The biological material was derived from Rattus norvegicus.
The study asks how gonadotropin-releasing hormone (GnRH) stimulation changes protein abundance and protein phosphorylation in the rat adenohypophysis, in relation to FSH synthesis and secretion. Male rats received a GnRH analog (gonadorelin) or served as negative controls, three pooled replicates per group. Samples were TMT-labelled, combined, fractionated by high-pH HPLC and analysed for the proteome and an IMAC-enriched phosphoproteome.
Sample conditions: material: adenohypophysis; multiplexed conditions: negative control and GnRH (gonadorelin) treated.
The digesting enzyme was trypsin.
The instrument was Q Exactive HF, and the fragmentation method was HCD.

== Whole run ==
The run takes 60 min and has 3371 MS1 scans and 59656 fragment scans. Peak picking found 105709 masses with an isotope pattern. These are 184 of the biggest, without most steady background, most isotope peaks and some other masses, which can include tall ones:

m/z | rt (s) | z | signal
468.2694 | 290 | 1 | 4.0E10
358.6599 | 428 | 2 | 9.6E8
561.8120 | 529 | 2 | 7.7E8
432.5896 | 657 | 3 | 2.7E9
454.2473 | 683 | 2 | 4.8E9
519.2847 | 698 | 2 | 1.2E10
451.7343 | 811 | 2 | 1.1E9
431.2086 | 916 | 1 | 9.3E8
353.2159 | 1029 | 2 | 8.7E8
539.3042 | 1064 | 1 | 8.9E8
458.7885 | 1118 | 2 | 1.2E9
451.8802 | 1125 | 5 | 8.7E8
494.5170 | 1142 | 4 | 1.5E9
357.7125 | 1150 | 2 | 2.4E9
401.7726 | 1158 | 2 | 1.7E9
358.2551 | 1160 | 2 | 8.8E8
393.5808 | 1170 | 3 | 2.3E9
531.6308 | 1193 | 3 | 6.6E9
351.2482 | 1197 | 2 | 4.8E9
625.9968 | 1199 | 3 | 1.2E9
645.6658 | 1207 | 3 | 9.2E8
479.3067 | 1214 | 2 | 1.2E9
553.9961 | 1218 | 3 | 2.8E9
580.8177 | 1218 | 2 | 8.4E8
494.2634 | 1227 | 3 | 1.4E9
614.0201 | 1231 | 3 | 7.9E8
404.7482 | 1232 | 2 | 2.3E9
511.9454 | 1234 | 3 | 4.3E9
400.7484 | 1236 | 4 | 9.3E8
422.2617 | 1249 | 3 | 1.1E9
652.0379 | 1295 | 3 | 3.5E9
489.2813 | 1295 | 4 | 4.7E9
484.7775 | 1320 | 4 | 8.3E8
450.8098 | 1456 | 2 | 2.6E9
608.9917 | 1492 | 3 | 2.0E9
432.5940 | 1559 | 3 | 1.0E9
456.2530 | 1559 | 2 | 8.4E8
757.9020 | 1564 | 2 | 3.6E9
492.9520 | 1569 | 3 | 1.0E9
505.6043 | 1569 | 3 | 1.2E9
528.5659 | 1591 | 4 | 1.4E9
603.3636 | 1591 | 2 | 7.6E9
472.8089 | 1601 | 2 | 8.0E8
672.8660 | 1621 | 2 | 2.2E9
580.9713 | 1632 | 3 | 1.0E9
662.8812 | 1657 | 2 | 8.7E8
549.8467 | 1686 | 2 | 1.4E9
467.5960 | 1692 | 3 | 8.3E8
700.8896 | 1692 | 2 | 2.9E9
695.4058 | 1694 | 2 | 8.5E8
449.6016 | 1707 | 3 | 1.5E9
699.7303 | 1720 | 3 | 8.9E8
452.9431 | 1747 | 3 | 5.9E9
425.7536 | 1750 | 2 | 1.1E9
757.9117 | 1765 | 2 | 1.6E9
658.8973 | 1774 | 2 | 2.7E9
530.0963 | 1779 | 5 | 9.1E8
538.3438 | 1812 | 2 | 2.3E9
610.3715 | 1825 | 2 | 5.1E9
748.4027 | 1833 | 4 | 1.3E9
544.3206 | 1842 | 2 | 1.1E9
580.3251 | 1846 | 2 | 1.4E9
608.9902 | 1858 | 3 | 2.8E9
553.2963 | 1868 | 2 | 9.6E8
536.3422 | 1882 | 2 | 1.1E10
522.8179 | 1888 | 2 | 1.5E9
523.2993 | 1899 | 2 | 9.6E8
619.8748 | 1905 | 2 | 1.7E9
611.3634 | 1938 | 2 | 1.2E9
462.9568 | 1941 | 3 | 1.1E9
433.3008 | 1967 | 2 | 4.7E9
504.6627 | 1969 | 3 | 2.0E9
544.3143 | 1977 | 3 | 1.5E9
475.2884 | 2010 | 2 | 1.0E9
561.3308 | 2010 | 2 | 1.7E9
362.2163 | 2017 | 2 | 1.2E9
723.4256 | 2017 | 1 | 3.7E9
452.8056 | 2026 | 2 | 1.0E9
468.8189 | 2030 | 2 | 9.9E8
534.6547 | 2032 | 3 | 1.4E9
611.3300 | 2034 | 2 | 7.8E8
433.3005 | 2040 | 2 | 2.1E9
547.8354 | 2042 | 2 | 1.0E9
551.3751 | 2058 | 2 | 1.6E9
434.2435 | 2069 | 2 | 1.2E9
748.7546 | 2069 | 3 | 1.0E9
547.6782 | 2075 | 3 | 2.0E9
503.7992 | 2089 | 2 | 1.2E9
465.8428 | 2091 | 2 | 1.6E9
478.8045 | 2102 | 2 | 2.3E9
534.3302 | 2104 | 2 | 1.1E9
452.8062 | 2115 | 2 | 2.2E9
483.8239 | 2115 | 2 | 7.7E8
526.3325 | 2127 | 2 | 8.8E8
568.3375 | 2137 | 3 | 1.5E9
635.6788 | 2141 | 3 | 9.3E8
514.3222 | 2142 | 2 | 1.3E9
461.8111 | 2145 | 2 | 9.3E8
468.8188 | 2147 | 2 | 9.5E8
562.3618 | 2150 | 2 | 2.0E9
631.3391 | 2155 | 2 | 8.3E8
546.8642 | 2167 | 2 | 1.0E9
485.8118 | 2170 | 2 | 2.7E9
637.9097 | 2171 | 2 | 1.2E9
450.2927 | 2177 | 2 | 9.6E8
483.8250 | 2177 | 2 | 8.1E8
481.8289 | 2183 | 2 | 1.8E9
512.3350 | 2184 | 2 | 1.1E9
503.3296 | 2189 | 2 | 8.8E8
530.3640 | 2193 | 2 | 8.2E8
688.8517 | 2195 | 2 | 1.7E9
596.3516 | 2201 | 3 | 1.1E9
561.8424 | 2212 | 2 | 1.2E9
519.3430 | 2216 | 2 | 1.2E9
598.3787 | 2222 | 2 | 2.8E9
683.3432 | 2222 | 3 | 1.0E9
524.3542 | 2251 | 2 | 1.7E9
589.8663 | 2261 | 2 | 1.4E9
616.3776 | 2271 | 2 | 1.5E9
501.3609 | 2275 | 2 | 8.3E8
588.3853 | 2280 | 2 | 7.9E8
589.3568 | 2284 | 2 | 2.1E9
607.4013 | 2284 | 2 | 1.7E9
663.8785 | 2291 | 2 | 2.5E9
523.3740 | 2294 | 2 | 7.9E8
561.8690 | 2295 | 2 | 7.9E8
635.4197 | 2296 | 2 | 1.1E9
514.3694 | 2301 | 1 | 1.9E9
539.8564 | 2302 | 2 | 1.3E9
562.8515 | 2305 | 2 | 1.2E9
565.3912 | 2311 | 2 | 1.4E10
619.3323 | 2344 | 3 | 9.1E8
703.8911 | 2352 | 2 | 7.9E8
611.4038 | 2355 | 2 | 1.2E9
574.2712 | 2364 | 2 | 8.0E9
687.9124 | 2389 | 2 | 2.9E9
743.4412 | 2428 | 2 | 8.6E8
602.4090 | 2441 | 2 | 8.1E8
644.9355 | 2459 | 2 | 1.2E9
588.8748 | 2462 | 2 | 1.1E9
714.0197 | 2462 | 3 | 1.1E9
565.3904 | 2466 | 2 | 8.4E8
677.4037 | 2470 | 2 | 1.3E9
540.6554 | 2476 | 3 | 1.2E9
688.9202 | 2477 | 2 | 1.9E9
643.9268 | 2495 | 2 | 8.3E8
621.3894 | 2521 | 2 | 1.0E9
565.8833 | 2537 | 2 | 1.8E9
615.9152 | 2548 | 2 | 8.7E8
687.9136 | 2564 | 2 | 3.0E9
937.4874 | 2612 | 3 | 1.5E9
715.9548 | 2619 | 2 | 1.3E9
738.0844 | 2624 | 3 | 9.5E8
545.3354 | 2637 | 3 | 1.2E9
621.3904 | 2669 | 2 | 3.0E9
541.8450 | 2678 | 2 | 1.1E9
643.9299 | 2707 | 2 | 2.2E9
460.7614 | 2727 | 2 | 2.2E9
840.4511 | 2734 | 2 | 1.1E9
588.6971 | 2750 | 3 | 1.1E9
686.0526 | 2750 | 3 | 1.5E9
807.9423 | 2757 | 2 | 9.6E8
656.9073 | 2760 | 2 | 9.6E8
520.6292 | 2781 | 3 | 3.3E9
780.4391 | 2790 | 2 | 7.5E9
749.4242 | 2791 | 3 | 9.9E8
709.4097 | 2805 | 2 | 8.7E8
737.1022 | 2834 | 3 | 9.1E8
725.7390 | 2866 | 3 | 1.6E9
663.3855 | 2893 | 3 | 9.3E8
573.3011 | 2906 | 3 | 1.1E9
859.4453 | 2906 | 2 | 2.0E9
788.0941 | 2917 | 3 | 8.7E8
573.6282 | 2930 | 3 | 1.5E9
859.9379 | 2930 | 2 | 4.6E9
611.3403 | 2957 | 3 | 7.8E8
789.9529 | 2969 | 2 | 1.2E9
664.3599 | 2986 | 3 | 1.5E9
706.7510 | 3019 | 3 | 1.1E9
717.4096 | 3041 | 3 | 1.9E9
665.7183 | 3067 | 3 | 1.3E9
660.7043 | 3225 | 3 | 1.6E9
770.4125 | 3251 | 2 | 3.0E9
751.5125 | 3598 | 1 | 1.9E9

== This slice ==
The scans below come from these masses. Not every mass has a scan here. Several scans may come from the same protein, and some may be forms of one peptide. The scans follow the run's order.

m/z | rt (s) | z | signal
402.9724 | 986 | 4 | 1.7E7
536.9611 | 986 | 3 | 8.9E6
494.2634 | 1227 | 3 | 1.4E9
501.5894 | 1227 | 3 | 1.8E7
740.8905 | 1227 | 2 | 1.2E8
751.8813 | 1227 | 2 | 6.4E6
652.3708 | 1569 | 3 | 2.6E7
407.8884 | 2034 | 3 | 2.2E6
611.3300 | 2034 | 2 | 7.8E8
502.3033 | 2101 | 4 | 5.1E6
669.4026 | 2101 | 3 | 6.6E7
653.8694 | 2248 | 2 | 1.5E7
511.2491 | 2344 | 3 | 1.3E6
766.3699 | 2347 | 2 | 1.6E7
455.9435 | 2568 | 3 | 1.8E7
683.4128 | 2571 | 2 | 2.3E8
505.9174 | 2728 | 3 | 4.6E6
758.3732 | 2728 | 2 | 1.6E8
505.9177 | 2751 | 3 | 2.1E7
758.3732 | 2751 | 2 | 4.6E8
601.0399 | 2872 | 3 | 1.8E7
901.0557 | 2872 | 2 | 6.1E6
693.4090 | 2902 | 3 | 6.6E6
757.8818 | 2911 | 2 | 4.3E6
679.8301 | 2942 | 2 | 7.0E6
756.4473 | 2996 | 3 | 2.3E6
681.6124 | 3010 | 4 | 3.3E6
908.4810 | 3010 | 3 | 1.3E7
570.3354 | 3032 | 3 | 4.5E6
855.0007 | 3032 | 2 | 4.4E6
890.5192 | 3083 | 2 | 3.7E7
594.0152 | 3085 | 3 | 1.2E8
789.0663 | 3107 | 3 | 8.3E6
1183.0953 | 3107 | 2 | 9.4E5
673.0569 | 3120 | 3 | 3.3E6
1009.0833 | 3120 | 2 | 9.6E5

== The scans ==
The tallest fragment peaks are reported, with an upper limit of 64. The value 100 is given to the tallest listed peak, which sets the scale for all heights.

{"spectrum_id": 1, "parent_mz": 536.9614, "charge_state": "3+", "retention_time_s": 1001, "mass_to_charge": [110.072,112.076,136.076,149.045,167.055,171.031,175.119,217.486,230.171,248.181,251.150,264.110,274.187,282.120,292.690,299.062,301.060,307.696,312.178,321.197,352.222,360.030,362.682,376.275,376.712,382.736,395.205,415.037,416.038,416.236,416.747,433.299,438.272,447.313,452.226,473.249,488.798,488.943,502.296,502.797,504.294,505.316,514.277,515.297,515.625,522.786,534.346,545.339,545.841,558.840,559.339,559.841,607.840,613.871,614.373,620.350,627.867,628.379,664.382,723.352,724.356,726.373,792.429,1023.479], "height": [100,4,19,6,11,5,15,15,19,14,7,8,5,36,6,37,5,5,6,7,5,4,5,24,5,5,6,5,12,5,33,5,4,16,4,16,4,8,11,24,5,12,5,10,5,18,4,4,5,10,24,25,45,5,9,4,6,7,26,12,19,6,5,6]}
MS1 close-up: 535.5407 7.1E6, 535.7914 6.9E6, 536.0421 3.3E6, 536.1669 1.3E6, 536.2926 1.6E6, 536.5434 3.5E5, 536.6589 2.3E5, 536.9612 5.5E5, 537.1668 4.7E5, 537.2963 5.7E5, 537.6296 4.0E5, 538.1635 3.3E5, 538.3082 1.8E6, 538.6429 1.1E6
Annotated peaks:
  376.275 y1 +K(+229.16)
  352.222 y4++ +GNR
  416.747 y5++ +E
  522.786 y7++ +PD
  607.840 y9++ +GL
  664.382 y10++ +L
  488.943 y11+++ +H
  282.120 b3 +SGH
  395.205 b4 +L
  452.226 b5 +G
  514.277 y7-NH3++
  264.110 b3-H2O
  110.072 imm. H
  230.171 cleaved tag
Peptide matches: {"SGHLGLPDEGNRK(+229.16)": "99%"}
From: Secretogranin-2 (Scg2, P10362)

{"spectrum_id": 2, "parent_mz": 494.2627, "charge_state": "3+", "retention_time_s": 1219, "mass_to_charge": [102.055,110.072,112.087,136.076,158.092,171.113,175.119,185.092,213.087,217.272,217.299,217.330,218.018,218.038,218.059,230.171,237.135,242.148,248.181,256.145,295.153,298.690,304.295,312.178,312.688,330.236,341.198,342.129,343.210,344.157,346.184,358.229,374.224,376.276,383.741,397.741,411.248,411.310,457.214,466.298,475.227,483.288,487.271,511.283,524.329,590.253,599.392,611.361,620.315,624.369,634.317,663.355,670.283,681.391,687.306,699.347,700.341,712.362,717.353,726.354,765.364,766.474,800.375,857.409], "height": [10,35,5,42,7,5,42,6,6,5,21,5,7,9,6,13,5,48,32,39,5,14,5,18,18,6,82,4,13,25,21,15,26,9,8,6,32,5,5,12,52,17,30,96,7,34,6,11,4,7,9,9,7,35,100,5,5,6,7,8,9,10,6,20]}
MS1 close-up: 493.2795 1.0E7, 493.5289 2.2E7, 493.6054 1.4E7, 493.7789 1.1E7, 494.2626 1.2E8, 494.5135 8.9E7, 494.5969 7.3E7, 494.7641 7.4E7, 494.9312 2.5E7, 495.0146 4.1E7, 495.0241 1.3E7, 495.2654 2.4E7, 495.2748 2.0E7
Annotated peaks:
  175.119 y1 +R
  346.184 y3 +GN
  475.227 y4 +E
  590.253 y5 +D
  687.306 y6 +P
  344.157 y6++
  857.409 y8 +GL
  374.224 b2 +(+229.16)-SG
  511.283 b3 +H
  256.145 b3++
  624.369 b4 +L
  312.688 b4++
  681.391 b5 +G
  341.198 b5++
  397.741 b6++ +L
  158.092 y1-NH3
  457.214 y4-H2O
  670.283 y6-NH3
  483.288 a3
  171.113 int(LG)
  185.092 int(PD-CO)
  213.087 int(PD)
  342.129 int(PDE)
  102.055 imm. E
  110.072 imm. H
  112.087 imm. R-NH3
  230.171 cleaved tag
Peptide matches: {"(+229.16)-SGHLGLPDEGNR": "99%"}
From: Secretogranin-2 (Scg2, P10362)

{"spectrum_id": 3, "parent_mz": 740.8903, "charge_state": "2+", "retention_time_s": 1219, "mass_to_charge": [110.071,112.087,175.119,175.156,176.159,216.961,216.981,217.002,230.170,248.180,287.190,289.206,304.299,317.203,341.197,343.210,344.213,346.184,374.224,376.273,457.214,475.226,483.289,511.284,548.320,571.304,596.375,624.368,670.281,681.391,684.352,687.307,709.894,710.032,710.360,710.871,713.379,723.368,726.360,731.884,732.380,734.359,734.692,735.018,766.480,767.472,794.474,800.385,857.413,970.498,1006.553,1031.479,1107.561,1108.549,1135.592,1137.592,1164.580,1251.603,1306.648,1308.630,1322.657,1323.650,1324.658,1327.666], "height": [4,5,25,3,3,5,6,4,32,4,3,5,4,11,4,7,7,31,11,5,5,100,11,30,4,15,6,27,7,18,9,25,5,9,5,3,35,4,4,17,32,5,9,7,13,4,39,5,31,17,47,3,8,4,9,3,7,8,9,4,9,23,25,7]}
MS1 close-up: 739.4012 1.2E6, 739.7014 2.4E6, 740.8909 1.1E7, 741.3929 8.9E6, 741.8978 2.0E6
Same neutral mass as scan 2, in a different charge state and at about the same time. Recurring here: that scan's b3, b4, b5, y1, y3, y4, y6 and y8.
Annotated peaks:
  175.119 y1 +R
  346.184 y3 +GN
  475.226 y4 +E
  687.307 y6 +PD
  800.385 y7 +L
  857.413 y8 +G
  970.498 y9 +L
  1107.561 y10 +H
  1164.580 y11 +G
  317.203 b1 +(+229.16)-S
  374.224 b2 +G
  511.284 b3 +H
  624.368 b4 +L
  681.391 b5 +G
  794.474 b6 +L
  1006.553 b8 +PD
  1135.592 b9 +E
  457.214 y4-H2O
  670.281 y6-NH3
  289.206 a1
  483.289 a3
  596.375 a4
  766.480 a6
  731.884 precursor-H2O++
  732.380 precursor-NH3++
  110.071 imm. H
  112.087 imm. R-NH3
  230.170 cleaved tag
Peptide matches: {"(+229.16)-SGHLGLPDEGNR": "99%"}
From: Secretogranin-2 (Scg2, P10362)

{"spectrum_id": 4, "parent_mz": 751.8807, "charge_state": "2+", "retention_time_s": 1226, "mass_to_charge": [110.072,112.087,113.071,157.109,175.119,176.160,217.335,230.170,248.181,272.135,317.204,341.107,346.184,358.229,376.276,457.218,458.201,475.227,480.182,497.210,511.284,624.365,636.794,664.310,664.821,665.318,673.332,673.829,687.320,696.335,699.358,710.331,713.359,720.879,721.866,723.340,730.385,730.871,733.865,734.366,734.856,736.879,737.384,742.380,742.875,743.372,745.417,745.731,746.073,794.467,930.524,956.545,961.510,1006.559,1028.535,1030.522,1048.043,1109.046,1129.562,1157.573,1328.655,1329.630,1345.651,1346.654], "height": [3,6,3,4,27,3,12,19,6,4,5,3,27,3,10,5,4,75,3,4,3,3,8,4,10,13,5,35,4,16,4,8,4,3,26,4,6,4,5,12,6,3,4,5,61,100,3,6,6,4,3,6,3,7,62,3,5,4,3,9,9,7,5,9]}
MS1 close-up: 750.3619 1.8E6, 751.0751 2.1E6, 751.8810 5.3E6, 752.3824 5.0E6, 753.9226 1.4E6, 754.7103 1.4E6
Against scan 2, the neutral mass is about 21.98 Da heavier. Shared peaks include that scan's b3, b4, y1, y3 and y4.
Annotated peaks:
  175.119 y1 +R
  346.184 y3 +GN
  475.227 y4 +E
  317.204 b1 +(+229.16)-S
  511.284 b3 +GH
  624.365 b4 +L
  794.467 b6 +GL
  1028.535 b8 +PD(+21.98)
  1157.573 b9 +E
  1328.655 b11 +GN
  664.821 b11++
  157.109 y1-H2O
  272.135 y2-NH3
  457.218 y4-H2O
  458.201 y4-NH3
  742.875 precursor-H2O++
  743.372 precursor-NH3++
  110.072 imm. H
  112.087 imm. R-NH3
  230.170 cleaved tag
  665.318 b11++ isotope
Peptide matches: {"(+229.16)-SGHLGLPDEGNR plus a sodium ion in place of a proton (+21.982 Da), site not determined": "90%"}
From: Secretogranin-2 (Scg2, P10362)

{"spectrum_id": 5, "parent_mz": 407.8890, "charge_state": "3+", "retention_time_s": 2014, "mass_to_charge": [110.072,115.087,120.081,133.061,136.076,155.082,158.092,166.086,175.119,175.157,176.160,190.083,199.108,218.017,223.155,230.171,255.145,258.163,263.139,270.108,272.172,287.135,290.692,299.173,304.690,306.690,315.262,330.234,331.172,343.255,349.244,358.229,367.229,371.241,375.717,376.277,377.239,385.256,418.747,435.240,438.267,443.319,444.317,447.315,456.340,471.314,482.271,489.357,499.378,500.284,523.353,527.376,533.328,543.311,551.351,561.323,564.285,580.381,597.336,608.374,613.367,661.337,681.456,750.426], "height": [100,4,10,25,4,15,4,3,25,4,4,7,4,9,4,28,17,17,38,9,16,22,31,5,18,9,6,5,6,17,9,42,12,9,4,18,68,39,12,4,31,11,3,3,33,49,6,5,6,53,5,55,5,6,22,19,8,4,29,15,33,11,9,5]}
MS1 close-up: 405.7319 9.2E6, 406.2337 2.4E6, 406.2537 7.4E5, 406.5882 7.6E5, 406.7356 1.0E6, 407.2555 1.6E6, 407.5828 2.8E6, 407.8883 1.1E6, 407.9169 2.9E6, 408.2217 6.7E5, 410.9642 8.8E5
Annotated peaks:
  175.119 y1 +R
  435.240 y3 +M(+15.99)I
  564.285 y4 +E
  661.337 y5 +P
  331.172 y5++
  377.239 b1 +(+229.16)-F
  561.323 b3 +PS
  158.092 y1-NH3
  371.241 y3-CH4SO
  597.336 y5-CH4SO
  299.173 y5-CH4SO++
  543.311 b3-H2O
  349.244 a1
  533.328 a3
  120.081 imm. F
  230.171 cleaved tag
Peptide matches: {"(+229.16)-FPSPEM(+15.99)IR": "99%"}
From: Secretogranin-2 (Scg2, P10362)
Likely also present: (+229.16)-QIHIDIPR (3+), giving y2 272.172, y3 385.256, b2 471.314, y4 500.284, b3 608.374, y5 613.367, y6 750.426

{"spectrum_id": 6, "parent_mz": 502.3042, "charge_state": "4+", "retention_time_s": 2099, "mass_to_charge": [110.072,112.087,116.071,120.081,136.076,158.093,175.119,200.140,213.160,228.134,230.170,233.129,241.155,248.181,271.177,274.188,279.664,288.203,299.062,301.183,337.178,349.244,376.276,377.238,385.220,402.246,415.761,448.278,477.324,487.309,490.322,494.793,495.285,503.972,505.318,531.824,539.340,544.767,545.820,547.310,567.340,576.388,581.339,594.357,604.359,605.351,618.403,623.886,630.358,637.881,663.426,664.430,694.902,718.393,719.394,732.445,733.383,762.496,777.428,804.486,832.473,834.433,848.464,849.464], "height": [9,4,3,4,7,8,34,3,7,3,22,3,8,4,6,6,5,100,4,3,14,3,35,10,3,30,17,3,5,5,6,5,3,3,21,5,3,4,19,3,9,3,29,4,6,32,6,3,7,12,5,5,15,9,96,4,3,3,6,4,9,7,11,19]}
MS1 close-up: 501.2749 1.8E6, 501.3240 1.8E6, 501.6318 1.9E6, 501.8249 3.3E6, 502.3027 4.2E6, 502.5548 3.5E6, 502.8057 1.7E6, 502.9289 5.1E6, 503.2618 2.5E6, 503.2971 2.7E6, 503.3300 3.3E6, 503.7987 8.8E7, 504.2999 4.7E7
Annotated peaks:
  376.276 y1 +K(+229.16)
  505.318 y2 +E
  618.403 y3 +L
  732.445 y4 +N
  415.761 b3++ +(+229.16)-ENK(+229.16)
  545.820 b5++ +PY
  581.339 b6++ +A
  637.881 b7++ +L
  694.902 b8++ +N
  487.309 y2-H2O
  136.076 imm. Y
  230.170 cleaved tag
Peptide matches: {"(+229.16)-ENK(+229.16)PYALNLEK(+229.16)": "99%"}
From: Secretogranin-2 (Scg2, P10362)

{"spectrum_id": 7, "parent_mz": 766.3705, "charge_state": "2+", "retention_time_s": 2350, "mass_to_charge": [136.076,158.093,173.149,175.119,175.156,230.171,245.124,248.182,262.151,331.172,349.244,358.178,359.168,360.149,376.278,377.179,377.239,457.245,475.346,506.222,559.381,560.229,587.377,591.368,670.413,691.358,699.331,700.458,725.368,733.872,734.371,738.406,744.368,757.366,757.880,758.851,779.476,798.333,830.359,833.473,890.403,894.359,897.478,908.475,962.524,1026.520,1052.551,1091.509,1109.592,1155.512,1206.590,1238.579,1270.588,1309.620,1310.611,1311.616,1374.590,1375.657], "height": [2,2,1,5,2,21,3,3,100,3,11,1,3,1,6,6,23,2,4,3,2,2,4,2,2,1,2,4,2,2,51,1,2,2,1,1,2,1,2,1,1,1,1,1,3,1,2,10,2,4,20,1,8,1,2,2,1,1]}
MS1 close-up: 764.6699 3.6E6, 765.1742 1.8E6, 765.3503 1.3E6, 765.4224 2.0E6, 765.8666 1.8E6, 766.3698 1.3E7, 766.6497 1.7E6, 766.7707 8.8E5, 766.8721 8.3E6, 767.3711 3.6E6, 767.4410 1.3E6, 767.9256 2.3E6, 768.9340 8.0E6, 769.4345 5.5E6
Annotated peaks:
  175.119 y1 +R
  262.151 y2 +S
  377.179 y3 +N(+0.98)
  506.222 y4 +E
  798.333 y6 +YE
  1155.512 y9 +PLM(+15.99)
  377.239 b1 +(+229.16)-F
  587.377 b3 +PL
  897.478 b5 +M(+15.99)Y
  1026.520 b6 +E
  1270.588 b8 +EN(+0.98)
  158.093 y1-NH3
  245.124 y2-NH3
  359.168 y3-H2O
  360.149 y3-NH3
  1091.509 y9-CH4SO
  670.413 b4-CH4SO
  833.473 b5-CH4SO
  962.524 b6-CH4SO
  1206.590 b8-CH4SO
  349.244 a1
  559.381 a3
  734.371 precursor-CH4SO++
  757.366 precursor-H2O++
  358.178 int(PLM(+15.99))
  136.076 imm. Y
  230.171 cleaved tag
Peptide matches: {"(+229.16)-FPLM(+15.99)YEEN(+0.98)SR": "99%"}
From: Secretogranin-2 (Scg2, P10362)

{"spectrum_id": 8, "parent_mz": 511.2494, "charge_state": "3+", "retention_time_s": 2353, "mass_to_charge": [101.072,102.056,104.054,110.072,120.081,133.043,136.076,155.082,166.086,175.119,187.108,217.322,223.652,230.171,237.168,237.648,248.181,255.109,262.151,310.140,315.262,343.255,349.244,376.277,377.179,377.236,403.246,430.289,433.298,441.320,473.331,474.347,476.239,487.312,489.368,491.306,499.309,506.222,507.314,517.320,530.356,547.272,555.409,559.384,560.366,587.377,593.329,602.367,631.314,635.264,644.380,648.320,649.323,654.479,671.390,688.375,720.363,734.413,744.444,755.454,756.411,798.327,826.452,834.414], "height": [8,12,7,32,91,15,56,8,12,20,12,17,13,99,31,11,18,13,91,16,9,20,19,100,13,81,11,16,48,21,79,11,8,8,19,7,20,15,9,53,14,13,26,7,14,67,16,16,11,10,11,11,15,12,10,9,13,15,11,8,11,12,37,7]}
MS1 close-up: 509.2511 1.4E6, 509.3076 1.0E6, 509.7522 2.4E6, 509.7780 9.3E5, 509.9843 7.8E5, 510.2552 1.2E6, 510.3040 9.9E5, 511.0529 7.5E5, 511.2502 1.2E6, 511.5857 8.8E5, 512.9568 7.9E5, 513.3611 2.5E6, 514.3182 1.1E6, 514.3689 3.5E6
The same neutral mass as scan 7, at another charge and at about the same time. Shared peaks include scan 7's b1, b3, y1, y2, y3, y4 and y6.
Annotated peaks:
  175.119 y1 +R
  262.151 y2 +S
  377.179 y3 +N(+0.98)
  506.222 y4 +E
  635.264 y5 +E
  798.327 y6 +Y
  377.236 b1 +(+229.16)-F
  587.377 b3 +PL
  734.413 b4 +M(+15.99)
  349.244 a1
  559.384 a3
  102.056 imm. E
  104.054 imm. M
  120.081 imm. F
  136.076 imm. Y
  230.171 cleaved tag
Peptide matches: {"(+229.16)-FPLM(+15.99)YEEN(+0.98)SR": "99%"}
From: Secretogranin-2 (Scg2, P10362)

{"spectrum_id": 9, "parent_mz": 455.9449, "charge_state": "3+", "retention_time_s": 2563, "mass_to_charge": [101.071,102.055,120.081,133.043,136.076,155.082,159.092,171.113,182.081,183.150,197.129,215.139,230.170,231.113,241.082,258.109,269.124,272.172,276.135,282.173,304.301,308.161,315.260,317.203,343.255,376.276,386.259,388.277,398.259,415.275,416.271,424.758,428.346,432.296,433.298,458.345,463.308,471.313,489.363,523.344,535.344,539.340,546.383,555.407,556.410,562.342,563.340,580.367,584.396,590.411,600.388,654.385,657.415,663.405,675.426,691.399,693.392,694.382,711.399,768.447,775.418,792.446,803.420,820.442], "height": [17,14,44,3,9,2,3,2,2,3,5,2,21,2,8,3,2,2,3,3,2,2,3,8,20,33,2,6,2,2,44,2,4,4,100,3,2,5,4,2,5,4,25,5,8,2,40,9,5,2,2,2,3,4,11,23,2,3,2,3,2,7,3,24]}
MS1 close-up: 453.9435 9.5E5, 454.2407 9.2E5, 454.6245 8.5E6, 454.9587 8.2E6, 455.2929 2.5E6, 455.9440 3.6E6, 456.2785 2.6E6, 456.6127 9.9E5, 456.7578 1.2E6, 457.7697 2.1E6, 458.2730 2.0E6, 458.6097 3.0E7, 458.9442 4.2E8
Annotated peaks:
  376.276 y1 +K(+229.16)
  433.298 y2 +G
  546.383 y3 +L
  675.426 y4 +E
  317.203 b1 +(+229.16)-S
  416.271 b2 +V
  563.340 b3 +F
  691.399 b4 +Q
  820.442 b5 +E
  657.415 y4-H2O
  398.259 b2-H2O
  803.420 b5-NH3
  388.277 a2
  535.344 a3
  663.405 a4
  792.446 a5
  171.113 int(LG)
  258.109 int(QE)
  276.135 int(FQ)
  101.071 imm. Q
  102.055 imm. E
  120.081 imm. F
  230.170 cleaved tag
Peptide matches: {"(+229.16)-SVFQELGK(+229.16)": "99%"}
From: Secretogranin-2 (Scg2, P10362)

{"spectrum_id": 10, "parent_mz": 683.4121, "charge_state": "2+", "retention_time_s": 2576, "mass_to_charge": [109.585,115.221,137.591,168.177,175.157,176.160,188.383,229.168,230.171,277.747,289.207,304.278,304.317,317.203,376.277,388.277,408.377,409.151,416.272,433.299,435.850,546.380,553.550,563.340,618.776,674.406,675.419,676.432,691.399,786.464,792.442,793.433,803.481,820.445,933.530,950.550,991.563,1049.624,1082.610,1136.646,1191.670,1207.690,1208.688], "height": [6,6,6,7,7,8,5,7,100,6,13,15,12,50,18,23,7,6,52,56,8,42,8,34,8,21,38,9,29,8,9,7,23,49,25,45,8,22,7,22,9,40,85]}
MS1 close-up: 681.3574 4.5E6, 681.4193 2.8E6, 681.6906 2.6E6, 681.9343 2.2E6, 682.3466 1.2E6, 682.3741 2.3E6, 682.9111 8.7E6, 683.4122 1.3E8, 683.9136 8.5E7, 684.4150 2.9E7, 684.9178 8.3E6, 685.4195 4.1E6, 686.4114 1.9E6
Same neutral mass as scan 9, at another charge and at about the same time. Recurring here: scan 9's b2, b3, b4, b5, y1, y2, y3 and y4.
Annotated peaks:
  376.277 y1 +K(+229.16)
  433.299 y2 +G
  546.380 y3 +L
  675.419 y4 +E
  803.481 y5 +Q
  950.550 y6 +F
  1049.624 y7 +V
  317.203 b1 +(+229.16)-S
  416.272 b2 +V
  563.340 b3 +F
  691.399 b4 +Q
  820.445 b5 +E
  933.530 b6 +L
  786.464 y5-NH3
  289.207 a1
  388.277 a2
  792.442 a5
  674.406 precursor-H2O++
  230.171 cleaved tag
Peptide matches: {"(+229.16)-SVFQELGK(+229.16)": "99%"}
From: Secretogranin-2 (Scg2, P10362)

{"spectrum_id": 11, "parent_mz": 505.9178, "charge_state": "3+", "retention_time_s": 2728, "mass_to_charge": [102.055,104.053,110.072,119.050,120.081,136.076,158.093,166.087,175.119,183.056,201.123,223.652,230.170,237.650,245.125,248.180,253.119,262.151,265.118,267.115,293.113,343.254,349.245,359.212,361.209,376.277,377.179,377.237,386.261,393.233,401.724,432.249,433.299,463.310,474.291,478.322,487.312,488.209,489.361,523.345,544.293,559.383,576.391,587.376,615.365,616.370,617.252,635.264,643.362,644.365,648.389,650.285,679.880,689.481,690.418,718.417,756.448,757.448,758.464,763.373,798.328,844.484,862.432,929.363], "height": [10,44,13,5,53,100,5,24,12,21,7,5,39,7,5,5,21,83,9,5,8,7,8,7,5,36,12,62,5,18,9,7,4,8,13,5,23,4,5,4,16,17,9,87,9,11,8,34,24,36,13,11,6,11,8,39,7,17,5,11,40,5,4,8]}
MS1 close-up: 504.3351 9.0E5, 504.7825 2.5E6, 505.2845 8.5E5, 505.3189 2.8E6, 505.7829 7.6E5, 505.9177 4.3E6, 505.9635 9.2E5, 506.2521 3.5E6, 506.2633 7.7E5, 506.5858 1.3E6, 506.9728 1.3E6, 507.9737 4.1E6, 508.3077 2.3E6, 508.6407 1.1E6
Against scan 8, the neutral mass is about 15.99 Da lighter. The peaks in common include that scan's b1, b3, y1, y2, y3, y5 and y6. Shifted by that mass: scan 8's b4 to 718.417.
Annotated peaks:
  175.119 y1 +R
  262.151 y2 +S
  377.179 y3 +N(+0.98)
  635.264 y5 +EE
  798.328 y6 +Y
  929.363 y7 +M
  377.237 b1 +(+229.16)-F
  474.291 b2 +P
  587.376 b3 +L
  718.417 b4 +M
  158.093 y1-NH3
  245.125 y2-NH3
  488.209 y4-H2O
  617.252 y5-H2O
  349.245 a1
  559.383 a3
  690.418 a4
  265.118 int(YE-CO)
  293.113 int(YE)
  102.055 imm. E
  104.053 imm. M
  120.081 imm. F
  136.076 imm. Y
  230.170 cleaved tag
Peptide matches: {"(+229.16)-FPLMYEEN(+0.98)SR": "99%"}
From: Secretogranin-2 (Scg2, P10362)

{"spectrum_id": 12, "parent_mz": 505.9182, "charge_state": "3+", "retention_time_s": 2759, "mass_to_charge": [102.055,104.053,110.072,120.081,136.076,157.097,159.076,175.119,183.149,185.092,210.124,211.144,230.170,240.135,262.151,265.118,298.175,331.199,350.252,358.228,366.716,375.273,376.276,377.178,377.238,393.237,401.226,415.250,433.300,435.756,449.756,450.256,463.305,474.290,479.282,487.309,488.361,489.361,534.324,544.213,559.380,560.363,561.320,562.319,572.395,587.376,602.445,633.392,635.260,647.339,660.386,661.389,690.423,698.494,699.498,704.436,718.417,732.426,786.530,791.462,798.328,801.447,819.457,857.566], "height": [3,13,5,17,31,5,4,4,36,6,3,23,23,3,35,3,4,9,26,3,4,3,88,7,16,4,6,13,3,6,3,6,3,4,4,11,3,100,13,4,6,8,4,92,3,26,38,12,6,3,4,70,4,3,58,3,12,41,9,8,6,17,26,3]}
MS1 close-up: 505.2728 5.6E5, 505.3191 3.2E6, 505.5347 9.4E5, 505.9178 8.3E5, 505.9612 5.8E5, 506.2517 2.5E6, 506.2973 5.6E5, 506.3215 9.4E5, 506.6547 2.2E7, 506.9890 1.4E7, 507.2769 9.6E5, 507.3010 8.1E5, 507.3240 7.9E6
Same precursor as scan 11. Recurring here: that scan's b2, b3, b4, y1, y2, y3, y5 and y6.
Annotated peaks:
  175.119 y1 +R
  262.151 y2 +S
  377.178 y3 +N(+0.98)
  635.260 y5 +EE
  798.328 y6 +Y
  377.238 b1 +(+229.16)-F
  474.290 b2 +P
  587.376 b3 +L
  718.417 b4 +M
  559.380 a3
  690.423 a4
  102.055 imm. E
  104.053 imm. M
  120.081 imm. F
  136.076 imm. Y
  230.170 cleaved tag
Peptide matches: {"(+229.16)-FPLMYEEN(+0.98)SR": "85%"}
From: Secretogranin-2 (Scg2, P10362)

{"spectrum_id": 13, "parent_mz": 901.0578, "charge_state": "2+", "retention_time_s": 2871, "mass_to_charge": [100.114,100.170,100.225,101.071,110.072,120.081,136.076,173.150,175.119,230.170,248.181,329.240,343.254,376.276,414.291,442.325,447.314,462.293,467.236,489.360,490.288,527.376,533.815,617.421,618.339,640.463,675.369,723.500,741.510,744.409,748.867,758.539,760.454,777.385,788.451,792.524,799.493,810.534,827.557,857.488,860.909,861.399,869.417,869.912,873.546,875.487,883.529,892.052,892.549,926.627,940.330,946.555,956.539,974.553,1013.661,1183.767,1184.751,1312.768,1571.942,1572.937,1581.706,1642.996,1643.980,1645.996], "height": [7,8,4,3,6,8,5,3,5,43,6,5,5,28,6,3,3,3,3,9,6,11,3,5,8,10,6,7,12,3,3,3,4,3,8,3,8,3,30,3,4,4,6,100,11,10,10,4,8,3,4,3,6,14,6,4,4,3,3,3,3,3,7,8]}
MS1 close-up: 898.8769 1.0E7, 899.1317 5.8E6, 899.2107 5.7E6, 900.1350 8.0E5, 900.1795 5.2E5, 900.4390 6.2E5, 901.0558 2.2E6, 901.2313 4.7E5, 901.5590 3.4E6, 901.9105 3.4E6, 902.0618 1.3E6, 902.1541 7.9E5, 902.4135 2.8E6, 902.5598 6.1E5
Annotated peaks:
  376.276 y1 +K(+229.16)
  489.360 y2 +L
  617.421 y3 +Q
  827.557 y5 +PL
  926.627 y6 +V
  1013.661 y7 +S
  1183.767 y9 +GI
  490.288 b2 +(+229.16)-PY
  675.369 b4 +QG
  788.451 b5 +I
  875.487 b6 +S
  974.553 b7 +V
  810.534 y5-NH3
  956.539 b7-H2O
  462.293 a2
  760.454 a5
  946.555 a7
  892.052 precursor-H2O++
  892.549 precursor-NH3++
  101.071 imm. Q
  136.076 imm. Y
  230.170 cleaved tag
Peptide matches: {"(+229.16)-PYQGISVPLQLK(+229.16)": "99%"}
From: Secretogranin-2 (Scg2, P10362)

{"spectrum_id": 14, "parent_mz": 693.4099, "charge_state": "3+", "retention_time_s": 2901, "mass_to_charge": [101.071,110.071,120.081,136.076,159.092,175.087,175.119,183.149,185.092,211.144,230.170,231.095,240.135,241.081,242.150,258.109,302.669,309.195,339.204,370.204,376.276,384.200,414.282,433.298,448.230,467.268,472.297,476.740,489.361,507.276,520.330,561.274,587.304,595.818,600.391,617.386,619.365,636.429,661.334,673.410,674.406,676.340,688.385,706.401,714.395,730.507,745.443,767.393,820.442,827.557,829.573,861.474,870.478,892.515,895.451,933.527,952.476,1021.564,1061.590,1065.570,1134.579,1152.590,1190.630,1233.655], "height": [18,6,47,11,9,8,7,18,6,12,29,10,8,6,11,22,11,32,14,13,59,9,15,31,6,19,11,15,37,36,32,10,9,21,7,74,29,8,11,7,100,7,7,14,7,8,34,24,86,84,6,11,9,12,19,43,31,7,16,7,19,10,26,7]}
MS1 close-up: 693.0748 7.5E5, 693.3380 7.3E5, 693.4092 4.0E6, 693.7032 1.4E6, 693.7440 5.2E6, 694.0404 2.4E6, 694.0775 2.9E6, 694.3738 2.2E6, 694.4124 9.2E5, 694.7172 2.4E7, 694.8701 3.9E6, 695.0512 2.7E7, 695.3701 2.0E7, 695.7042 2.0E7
Relative to scan 13, the neutral mass is about 277.11 Da heavier. Recurring here: that scan's y1, y2 and y5. Shifted by that mass: that scan's b2 to 767.393 (b4 here), b4 to 952.476 (b6 here), b6 to 1152.590 (b8 here).
Annotated peaks:
  376.276 y1 +K(+229.16)
  489.361 y2 +L
  730.507 y4 +LQ
  827.557 y5 +P
  414.282 y5++
  507.276 b2 +(+229.16)-YN
  767.393 b4 +PY
  895.451 b5 +Q
  952.476 b6 +G
  1152.590 b8 +IS
  600.391 y3-NH3
  587.304 b3-NH3
  1134.579 b8-H2O
  1233.655 b9-H2O
  339.204 int(PLQ)
  101.071 imm. Q
  136.076 imm. Y
  230.170 cleaved tag
Peptide matches: {"(+229.16)-YNPYQGISVPLQLK(+229.16)": "99%"}
From: Secretogranin-2 (Scg2, P10362)

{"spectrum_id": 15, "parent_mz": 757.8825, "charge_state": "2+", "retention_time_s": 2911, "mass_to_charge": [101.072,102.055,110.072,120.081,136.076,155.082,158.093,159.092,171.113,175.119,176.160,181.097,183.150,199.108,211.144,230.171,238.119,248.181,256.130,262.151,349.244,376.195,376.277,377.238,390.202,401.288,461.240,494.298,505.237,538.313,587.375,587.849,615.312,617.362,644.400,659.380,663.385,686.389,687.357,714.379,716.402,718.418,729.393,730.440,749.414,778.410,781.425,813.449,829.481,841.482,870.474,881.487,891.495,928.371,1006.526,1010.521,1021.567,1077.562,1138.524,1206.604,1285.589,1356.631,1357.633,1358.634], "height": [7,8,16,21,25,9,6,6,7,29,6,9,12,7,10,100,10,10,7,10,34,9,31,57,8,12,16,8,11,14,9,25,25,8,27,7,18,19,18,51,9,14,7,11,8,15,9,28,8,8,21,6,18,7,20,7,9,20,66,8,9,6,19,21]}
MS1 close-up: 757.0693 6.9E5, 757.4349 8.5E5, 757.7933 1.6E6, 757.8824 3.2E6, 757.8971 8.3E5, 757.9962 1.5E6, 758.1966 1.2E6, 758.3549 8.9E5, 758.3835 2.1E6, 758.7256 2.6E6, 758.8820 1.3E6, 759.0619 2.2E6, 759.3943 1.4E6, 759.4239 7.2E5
Against scan 11, the neutral mass is about 0.98 Da lighter. Recurring here: that scan's b1, b3, b4, y1 and y2. Moved by the same mass: scan 11's y3 to 376.195.
Annotated peaks:
  175.119 y1 +R
  262.151 y2 +S
  376.195 y3 +N
  505.237 y4 +E
  1138.524 y9
  377.238 b1 +(+229.16)-F
  587.375 b3 +PL
  718.418 b4 +M
  881.487 b5 +Y
  1010.521 b6 +E
  158.093 y1-NH3
  349.244 a1
  102.055 imm. E
  120.081 imm. F
  136.076 imm. Y
  230.171 cleaved tag
Peptide matches: {"(+229.16)-FPLMYEENSR": "99%"}
From: Secretogranin-2 (Scg2, P10362)

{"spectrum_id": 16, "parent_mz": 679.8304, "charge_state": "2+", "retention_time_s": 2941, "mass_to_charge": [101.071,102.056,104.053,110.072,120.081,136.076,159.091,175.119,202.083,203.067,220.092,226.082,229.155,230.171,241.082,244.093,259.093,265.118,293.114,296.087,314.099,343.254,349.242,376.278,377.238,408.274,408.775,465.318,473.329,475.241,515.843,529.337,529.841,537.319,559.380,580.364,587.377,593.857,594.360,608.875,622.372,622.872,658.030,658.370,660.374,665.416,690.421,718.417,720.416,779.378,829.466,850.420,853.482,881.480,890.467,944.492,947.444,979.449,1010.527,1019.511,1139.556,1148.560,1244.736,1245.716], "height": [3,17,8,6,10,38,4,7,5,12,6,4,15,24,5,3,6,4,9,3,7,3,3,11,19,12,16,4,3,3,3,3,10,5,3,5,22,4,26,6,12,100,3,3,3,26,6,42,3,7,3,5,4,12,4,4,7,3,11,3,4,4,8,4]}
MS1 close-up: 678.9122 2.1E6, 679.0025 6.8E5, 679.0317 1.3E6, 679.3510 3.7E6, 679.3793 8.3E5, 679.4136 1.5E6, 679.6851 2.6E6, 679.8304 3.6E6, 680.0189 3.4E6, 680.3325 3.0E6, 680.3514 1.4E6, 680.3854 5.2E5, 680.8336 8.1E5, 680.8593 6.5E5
Against scan 15, this peptide measures about 156.10 Da lighter. The peaks in common include scan 15's b1, b3, b4, b5 and b6. Moved by the same mass: that scan's y3 to 220.092 (y2 here).
Annotated peaks:
  220.092 y2 +NS
  377.238 b1 +(+229.16)-F
  587.377 b3 +PL
  718.417 b4 +M
  881.480 b5 +Y
  1010.527 b6 +E
  1139.556 b7 +E
  202.083 y2-H2O
  203.067 y2-NH3
  349.242 a1
  559.380 a3
  690.421 a4
  853.482 a5
  102.056 imm. E
  104.053 imm. M
  120.081 imm. F
  136.076 imm. Y
  230.171 cleaved tag
Peptide matches: {"(+229.16)-FPLMYEENS": "99%"}
From: Secretogranin-2 (Scg2, P10362)

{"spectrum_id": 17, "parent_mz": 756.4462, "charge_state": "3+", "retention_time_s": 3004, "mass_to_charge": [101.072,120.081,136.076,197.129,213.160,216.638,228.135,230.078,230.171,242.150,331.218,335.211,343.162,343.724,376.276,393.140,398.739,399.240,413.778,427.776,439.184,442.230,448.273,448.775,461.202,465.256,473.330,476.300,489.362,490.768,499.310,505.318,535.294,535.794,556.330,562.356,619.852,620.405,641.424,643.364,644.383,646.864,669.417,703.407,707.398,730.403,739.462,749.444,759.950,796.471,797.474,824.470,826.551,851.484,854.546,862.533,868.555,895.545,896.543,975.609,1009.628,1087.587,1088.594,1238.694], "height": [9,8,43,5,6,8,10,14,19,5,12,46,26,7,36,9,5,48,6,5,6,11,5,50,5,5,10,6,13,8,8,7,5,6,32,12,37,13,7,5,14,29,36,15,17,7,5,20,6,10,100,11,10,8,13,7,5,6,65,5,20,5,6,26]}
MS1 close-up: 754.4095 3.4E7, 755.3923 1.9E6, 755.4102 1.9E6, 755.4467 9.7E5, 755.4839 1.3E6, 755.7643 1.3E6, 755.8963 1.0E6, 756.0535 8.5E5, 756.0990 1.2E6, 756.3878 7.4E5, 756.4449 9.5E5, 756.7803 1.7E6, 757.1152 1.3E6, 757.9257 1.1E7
Annotated peaks:
  376.276 y1 +K(+229.16)
  489.362 y2 +L
  620.405 y3 +M
  749.444 y4 +E
  862.533 y5 +I
  975.609 y6 +L
  707.398 y10++
  854.546 b5
  427.776 b5++
  476.300 b6++ +P
  646.864 b9++ +PED
  703.407 b10++ +L
  759.950 b11++ +I
  824.470 b12++ +E
  242.150 b2-NH3++
  826.551 a5
  101.072 imm. Q
  230.171 cleaved tag
Peptide matches: {"(+229.16)-RNLQIPPEDLIEMLK(+229.16)": "99%"}
From: Secretogranin-2 (Scg2, P10362)

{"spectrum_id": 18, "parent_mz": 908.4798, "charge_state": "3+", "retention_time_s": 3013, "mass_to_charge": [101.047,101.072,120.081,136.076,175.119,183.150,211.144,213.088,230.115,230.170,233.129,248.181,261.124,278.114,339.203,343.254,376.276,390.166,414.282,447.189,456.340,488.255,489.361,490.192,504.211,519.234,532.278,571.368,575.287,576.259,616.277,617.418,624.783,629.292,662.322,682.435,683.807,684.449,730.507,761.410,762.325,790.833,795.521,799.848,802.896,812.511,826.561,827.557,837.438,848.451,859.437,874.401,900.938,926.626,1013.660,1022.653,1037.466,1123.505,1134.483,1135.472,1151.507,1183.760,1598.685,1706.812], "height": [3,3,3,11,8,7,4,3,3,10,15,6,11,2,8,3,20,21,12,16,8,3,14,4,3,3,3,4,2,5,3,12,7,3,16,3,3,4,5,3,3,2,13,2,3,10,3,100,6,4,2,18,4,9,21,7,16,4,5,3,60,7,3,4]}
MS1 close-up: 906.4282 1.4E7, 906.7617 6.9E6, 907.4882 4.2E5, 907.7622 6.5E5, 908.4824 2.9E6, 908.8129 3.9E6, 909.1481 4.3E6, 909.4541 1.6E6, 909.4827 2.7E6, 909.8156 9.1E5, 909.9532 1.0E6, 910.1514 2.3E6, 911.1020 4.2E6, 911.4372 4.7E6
Compared with scan 14, the neutral mass is about 645.21 Da heavier. Recurring here: scan 14's y1, y2, y4, y5 and y5++.
Annotated peaks:
  376.276 y1 +K(+229.16)
  489.361 y2 +L
  617.418 y3 +Q
  730.507 y4 +L
  827.557 y5 +P
  414.282 y5++
  926.626 y6 +V
  1013.660 y7 +S
  1183.760 y9 +GI
  488.255 b2 +(+229.16)-EE
  575.287 b3 +S
  662.322 b4 +S
  874.401 b6 +PD
  1037.466 b7 +Y
  1151.507 b8 +N
  1134.483 b8-NH3
  183.150 int(PL-CO)
  211.144 int(PL)
  213.088 int(PD)
  233.129 int(PY-CO)
  261.124 int(PY)
  278.114 int(YN)
  339.203 int(PLQ)
  390.166 int(PYQ(+0.98))
  447.189 int(PYQ(+0.98)G)
  490.192 int(PDYN)
  504.211 int(NPYQ(+0.98))
  101.072 imm. Q
  136.076 imm. Y
  230.170 cleaved tag
Peptide matches: {"(+229.16)-EESSPDYNPYQ(+0.98)GISVPLQLK(+229.16)": "85%", "(+229.16)-EESSPDYNPYQGISVPLQLK(+229.16) selected as M+1": "10%"}
From: Secretogranin-2 (Scg2, P10362)

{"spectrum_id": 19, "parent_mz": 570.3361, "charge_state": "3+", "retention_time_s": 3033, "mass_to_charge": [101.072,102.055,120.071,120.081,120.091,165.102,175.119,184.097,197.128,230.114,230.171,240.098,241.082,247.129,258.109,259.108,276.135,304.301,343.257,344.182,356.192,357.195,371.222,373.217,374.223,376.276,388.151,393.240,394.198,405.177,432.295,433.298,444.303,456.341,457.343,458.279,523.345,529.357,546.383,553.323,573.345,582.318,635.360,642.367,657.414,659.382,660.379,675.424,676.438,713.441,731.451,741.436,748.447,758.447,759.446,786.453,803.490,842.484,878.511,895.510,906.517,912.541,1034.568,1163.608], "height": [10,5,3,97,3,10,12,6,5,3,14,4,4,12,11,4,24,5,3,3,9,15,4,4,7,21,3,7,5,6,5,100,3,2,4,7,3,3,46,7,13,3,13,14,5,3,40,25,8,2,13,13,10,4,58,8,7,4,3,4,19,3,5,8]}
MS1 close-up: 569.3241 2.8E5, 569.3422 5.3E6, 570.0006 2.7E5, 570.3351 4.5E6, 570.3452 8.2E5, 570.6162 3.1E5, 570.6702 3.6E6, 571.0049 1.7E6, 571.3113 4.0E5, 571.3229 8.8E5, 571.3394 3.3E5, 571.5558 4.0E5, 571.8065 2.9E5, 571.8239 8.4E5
Relative to scan 9, this peptide measures about 343.17 Da heavier. The peaks in common include scan 9's y1, y2, y3 and y4. Moved by the same mass: scan 9's b1 to 660.379 (b4 here), b2 to 759.446 (b5 here), b3 to 906.517 (b6 here), b4 to 1034.568 (b7 here), b5 to 1163.608 (b8 here).
Annotated peaks:
  376.276 y1 +K(+229.16)
  433.298 y2 +G
  546.383 y3 +L
  675.424 y4 +E
  803.490 y5 +Q
  444.303 b2 +(+229.16)-TL
  573.345 b3 +E
  660.379 b4 +S
  759.446 b5 +V
  906.517 b6 +F
  1034.568 b7 +Q
  1163.608 b8 +E
  529.357 y3-NH3
  657.414 y4-H2O
  786.453 y5-NH3
  393.240 y5-H2O++
  642.367 b4-H2O
  741.436 b5-H2O
  731.451 a5
  230.114 int(QE-CO)
  240.098 int(QE-H2O)
  258.109 int(QE)
  276.135 int(FQ)
  405.177 int(FQE)
  101.072 imm. Q
  102.055 imm. E
  120.081 imm. F
  230.171 cleaved tag
Peptide matches: {"(+229.16)-TLESVFQELGK(+229.16)": "99%"}
From: Secretogranin-2 (Scg2, P10362)

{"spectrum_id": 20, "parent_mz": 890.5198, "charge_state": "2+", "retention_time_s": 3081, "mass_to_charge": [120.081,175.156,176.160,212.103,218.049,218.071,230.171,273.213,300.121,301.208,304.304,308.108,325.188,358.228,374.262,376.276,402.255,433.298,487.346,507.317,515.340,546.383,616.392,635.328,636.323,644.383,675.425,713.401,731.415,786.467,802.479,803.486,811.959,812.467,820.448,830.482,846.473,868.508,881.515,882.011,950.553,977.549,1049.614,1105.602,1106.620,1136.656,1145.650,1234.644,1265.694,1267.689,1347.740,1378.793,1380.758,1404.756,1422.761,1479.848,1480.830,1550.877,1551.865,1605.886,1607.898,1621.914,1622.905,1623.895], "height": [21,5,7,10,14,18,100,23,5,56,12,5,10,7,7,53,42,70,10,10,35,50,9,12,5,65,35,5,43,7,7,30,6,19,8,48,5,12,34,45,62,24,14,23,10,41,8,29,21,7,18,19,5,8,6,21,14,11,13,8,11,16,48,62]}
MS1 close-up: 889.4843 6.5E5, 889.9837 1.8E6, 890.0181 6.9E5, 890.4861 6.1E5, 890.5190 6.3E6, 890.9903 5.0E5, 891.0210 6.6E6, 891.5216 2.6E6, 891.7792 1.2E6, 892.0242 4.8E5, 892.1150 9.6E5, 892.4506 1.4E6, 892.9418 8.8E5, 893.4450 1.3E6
Compared with scan 19, the neutral mass is about 71.04 Da heavier. Recurring here: that scan's y1, y2, y3, y4 and y5. Moved by the same mass: that scan's b2 to 515.340 (b3 here), b3 to 644.383 (b4 here), b4 to 731.415 (b5 here), b5 to 830.482 (b6 here), b6 to 977.549 (b7 here).
Annotated peaks:
  376.276 y1 +K(+229.16)
  433.298 y2 +G
  546.383 y3 +L
  675.425 y4 +E
  803.486 y5 +Q
  950.553 y6 +F
  1049.614 y7 +V
  1136.656 y8 +S
  1265.694 y9 +E
  1378.793 y10 +L
  301.208 b1 +(+229.16)-A
  402.255 b2 +T
  515.340 b3 +L
  644.383 b4 +E
  731.415 b5 +S
  830.482 b6 +V
  977.549 b7 +F
  1105.602 b8 +Q
  1234.644 b9 +E
  1347.740 b10 +L
  1404.756 b11 +G
  713.401 b5-H2O
  812.467 b6-H2O
  273.213 a1
  374.262 a2
  487.346 a3
  616.392 a4
  881.515 precursor-H2O++
  882.011 precursor-NH3++
  120.081 imm. F
  230.171 cleaved tag
Peptide matches: {"(+229.16)-ATLESVFQELGK(+229.16)": "99%"}
From: Secretogranin-2 (Scg2, P10362)

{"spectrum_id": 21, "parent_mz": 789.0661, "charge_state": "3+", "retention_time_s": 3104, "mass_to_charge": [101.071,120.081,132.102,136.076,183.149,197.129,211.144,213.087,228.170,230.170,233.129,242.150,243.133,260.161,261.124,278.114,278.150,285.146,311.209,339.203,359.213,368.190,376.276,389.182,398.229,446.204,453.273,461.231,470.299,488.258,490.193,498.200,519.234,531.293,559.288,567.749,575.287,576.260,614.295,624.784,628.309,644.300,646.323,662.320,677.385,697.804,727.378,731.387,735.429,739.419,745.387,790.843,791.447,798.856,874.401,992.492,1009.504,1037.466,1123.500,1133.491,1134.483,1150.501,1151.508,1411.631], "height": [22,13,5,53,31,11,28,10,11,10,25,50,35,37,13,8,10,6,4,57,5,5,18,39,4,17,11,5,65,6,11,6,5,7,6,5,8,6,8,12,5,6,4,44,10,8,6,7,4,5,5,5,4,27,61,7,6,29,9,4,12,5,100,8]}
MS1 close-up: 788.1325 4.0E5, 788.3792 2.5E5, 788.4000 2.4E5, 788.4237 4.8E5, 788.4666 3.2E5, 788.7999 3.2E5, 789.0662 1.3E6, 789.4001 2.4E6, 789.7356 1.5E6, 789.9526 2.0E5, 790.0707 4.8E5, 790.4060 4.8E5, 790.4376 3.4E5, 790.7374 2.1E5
Against scan 18, the neutral mass is about 358.24 Da lighter. Shared peaks include that scan's b2, b3, b4, b6, b7 and b8.
Annotated peaks:
  132.102 y1 +L
  260.161 y2 +Q
  470.299 y4 +PL
  359.213 b1 +(+229.16)-E
  488.258 b2 +E
  575.287 b3 +S
  662.320 b4 +S
  874.401 b6 +PD
  1037.466 b7 +Y
  1151.508 b8 +N
  1411.631 b10 +PY
  242.150 y2-H2O
  243.133 y2-NH3
  453.273 y4-NH3
  1133.491 b8-H2O
  1134.483 b8-NH3
  183.149 int(PL-CO)
  197.129 int(VP)
  211.144 int(PL)
  213.087 int(PD)
  233.129 int(PY-CO)
  261.124 int(PY)
  278.114 int(YN)
  339.203 int(PLQ)
  389.182 int(PYQ)
  446.204 int(PYQG)
  490.193 int(PDYN)
  559.288 int(PYQGI)
  646.323 int(PYQGIS)
  101.071 imm. Q
  136.076 imm. Y
  230.170 cleaved tag
Peptide matches: {"(+229.16)-EESSPDYNPYQGISVPLQL": "99%"}
From: Secretogranin-2 (Scg2, P10362)

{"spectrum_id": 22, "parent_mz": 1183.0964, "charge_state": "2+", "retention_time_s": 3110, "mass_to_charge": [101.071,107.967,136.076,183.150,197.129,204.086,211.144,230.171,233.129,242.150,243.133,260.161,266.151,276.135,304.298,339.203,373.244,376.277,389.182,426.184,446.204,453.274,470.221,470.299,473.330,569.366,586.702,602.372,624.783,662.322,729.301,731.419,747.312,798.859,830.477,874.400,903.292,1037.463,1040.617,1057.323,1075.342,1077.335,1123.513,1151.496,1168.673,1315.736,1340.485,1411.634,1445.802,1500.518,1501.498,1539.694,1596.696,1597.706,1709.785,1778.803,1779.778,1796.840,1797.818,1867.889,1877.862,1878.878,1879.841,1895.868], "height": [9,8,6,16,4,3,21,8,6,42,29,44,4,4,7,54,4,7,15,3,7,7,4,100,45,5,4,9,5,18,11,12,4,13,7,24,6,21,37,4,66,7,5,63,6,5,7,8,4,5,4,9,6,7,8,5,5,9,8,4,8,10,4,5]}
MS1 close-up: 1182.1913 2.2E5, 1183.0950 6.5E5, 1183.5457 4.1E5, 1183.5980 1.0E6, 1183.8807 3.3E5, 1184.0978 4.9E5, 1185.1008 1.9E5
The same neutral mass as scan 21, in a different charge state and at about the same time. Recurring here: that scan's b4, b6, b7, b8, b10, y2 and y4.
Annotated peaks:
  260.161 y2 +QL
  373.244 y3 +L
  470.299 y4 +P
  569.366 y5 +V
  662.322 b4
  874.400 b6 +PD
  1037.463 b7 +Y
  1151.496 b8 +N
  1411.634 b10 +PY
  1539.694 b11 +Q
  1596.696 b12 +G
  1709.785 b13 +I
  1796.840 b14 +S
  1895.868 b15 +V
  242.150 y2-H2O
  243.133 y2-NH3
  453.274 y4-NH3
  1778.803 b14-H2O
  1779.778 b14-NH3
  1877.862 b15-H2O
  1878.878 b15-NH3
  1123.513 a8
  1867.889 a15
  183.150 int(PL-CO)
  197.129 int(VP)
  211.144 int(PL)
  339.203 int(PLQ)
  389.182 int(PYQ)
  446.204 int(PYQG)
  101.071 imm. Q
  136.076 imm. Y
  230.171 cleaved tag
  1597.706 b12 isotope
Peptide matches: {"(+229.16)-EESSPDYNPYQGISVPLQL": "99%"}
From: Secretogranin-2 (Scg2, P10362)

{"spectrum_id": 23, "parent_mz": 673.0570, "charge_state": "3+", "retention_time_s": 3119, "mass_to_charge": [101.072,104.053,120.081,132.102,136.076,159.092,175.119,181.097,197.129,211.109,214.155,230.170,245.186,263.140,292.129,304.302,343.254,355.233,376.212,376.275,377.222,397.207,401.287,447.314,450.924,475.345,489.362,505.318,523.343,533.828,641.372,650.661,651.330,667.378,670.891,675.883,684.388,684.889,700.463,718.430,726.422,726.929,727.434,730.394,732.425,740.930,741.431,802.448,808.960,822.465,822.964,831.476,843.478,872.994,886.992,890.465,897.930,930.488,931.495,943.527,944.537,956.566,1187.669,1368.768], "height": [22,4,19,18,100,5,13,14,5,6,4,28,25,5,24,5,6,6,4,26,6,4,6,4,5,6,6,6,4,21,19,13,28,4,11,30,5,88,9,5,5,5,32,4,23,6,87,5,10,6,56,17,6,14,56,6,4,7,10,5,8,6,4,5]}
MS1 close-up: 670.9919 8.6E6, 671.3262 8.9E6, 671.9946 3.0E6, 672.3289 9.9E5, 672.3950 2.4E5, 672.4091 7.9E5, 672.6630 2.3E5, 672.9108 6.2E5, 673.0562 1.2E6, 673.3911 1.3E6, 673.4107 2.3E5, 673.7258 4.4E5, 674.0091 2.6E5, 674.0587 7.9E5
Annotated peaks:
  132.102 y1 +I
  245.186 y2 +L
  343.254 b1 +(+229.16)-L
  533.828 b7++
  641.372 b9++ +SQ
  1368.768 b10 +S
  684.889 b10++
  741.431 b11++ +I
  822.964 b12++ +Y
  886.992 b13++ +Q
  943.527 b14++ +L
  355.233 y3-H2O
  675.883 b10-H2O++
  732.425 b11-H2O++
  667.378 precursor-NH3+++
  292.129 int(YQ)
  101.072 imm. Q
  136.076 imm. Y
  230.170 cleaved tag
Peptide matches: {"(+229.16)-LLERPLDSQSIYQLI": "99%"}
From: Secretogranin-2 (Scg2, P10362)

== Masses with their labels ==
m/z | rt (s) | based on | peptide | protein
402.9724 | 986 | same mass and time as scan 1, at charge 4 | SGHLGLPDEGNRK(+229.16) | Scg2
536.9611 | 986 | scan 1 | SGHLGLPDEGNRK(+229.16) | Scg2
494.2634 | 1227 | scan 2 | (+229.16)-SGHLGLPDEGNR | Scg2
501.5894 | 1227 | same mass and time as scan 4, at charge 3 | (+229.16)-SGHLGLPDEGNR with a sodium ion in place of a proton (+21.982 Da) (unlocalised) | Scg2
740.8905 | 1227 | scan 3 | (+229.16)-SGHLGLPDEGNR | Scg2
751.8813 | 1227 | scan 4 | (+229.16)-SGHLGLPDEGNR and a sodium ion in place of a proton (+21.982 Da), position not fixed by the fragments | Scg2
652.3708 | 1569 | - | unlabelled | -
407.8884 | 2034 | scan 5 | (+229.16)-FPSPEM(+15.99)IR | Scg2
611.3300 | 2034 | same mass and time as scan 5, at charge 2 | (+229.16)-FPSPEM(+15.99)IR | Scg2
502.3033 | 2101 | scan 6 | (+229.16)-ENK(+229.16)PYALNLEK(+229.16) | Scg2
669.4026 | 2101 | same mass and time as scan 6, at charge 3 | (+229.16)-ENK(+229.16)PYALNLEK(+229.16) | Scg2
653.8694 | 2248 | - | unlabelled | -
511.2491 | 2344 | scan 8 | (+229.16)-FPLM(+15.99)YEEN(+0.98)SR | Scg2
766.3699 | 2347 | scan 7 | (+229.16)-FPLM(+15.99)YEEN(+0.98)SR | Scg2
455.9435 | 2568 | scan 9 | (+229.16)-SVFQELGK(+229.16) | Scg2
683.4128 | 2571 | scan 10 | (+229.16)-SVFQELGK(+229.16) | Scg2
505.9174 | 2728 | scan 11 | (+229.16)-FPLMYEEN(+0.98)SR | Scg2
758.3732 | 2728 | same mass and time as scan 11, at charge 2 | (+229.16)-FPLMYEEN(+0.98)SR | Scg2
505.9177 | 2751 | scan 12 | (+229.16)-FPLMYEEN(+0.98)SR | Scg2
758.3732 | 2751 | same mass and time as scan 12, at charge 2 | (+229.16)-FPLMYEEN(+0.98)SR | Scg2
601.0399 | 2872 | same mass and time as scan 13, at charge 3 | (+229.16)-PYQGISVPLQLK(+229.16) | Scg2
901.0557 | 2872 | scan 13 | (+229.16)-PYQGISVPLQLK(+229.16) | Scg2
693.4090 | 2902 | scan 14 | (+229.16)-YNPYQGISVPLQLK(+229.16) | Scg2
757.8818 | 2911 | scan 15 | (+229.16)-FPLMYEENSR | Scg2
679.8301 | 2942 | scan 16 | (+229.16)-FPLMYEENS | Scg2
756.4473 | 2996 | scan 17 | (+229.16)-RNLQIPPEDLIEMLK(+229.16) | Scg2
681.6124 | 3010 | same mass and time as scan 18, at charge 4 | (+229.16)-EESSPDYNPYQ(+0.98)GISVPLQLK(+229.16) | Scg2
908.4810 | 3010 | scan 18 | (+229.16)-EESSPDYNPYQ(+0.98)GISVPLQLK(+229.16) | Scg2
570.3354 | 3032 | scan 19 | (+229.16)-TLESVFQELGK(+229.16) | Scg2
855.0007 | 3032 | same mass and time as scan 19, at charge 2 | (+229.16)-TLESVFQELGK(+229.16) | Scg2
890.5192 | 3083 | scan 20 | (+229.16)-ATLESVFQELGK(+229.16) | Scg2
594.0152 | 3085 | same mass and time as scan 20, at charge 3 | (+229.16)-ATLESVFQELGK(+229.16) | Scg2
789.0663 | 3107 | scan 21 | (+229.16)-EESSPDYNPYQGISVPLQL | Scg2
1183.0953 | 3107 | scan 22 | (+229.16)-EESSPDYNPYQGISVPLQL | Scg2
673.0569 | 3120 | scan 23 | (+229.16)-LLERPLDSQSIYQLI | Scg2
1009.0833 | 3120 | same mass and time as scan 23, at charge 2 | (+229.16)-LLERPLDSQSIYQLI | Scg2

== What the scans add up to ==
- Scans 1, 2, 3, 4, 5, 6, 7, 8, 9, 10, 11, 12, 13, 14, 15, 16, 17, 18, 19, 20, 21, 22 and 23: 15 peptides of Secretogranin-2 (Scg2, P10362). These scans cover residues 50-57, 72-91, 133-143, 168-177, 198-209, 287-299, 340-354 and 358-372 of its 619 residues.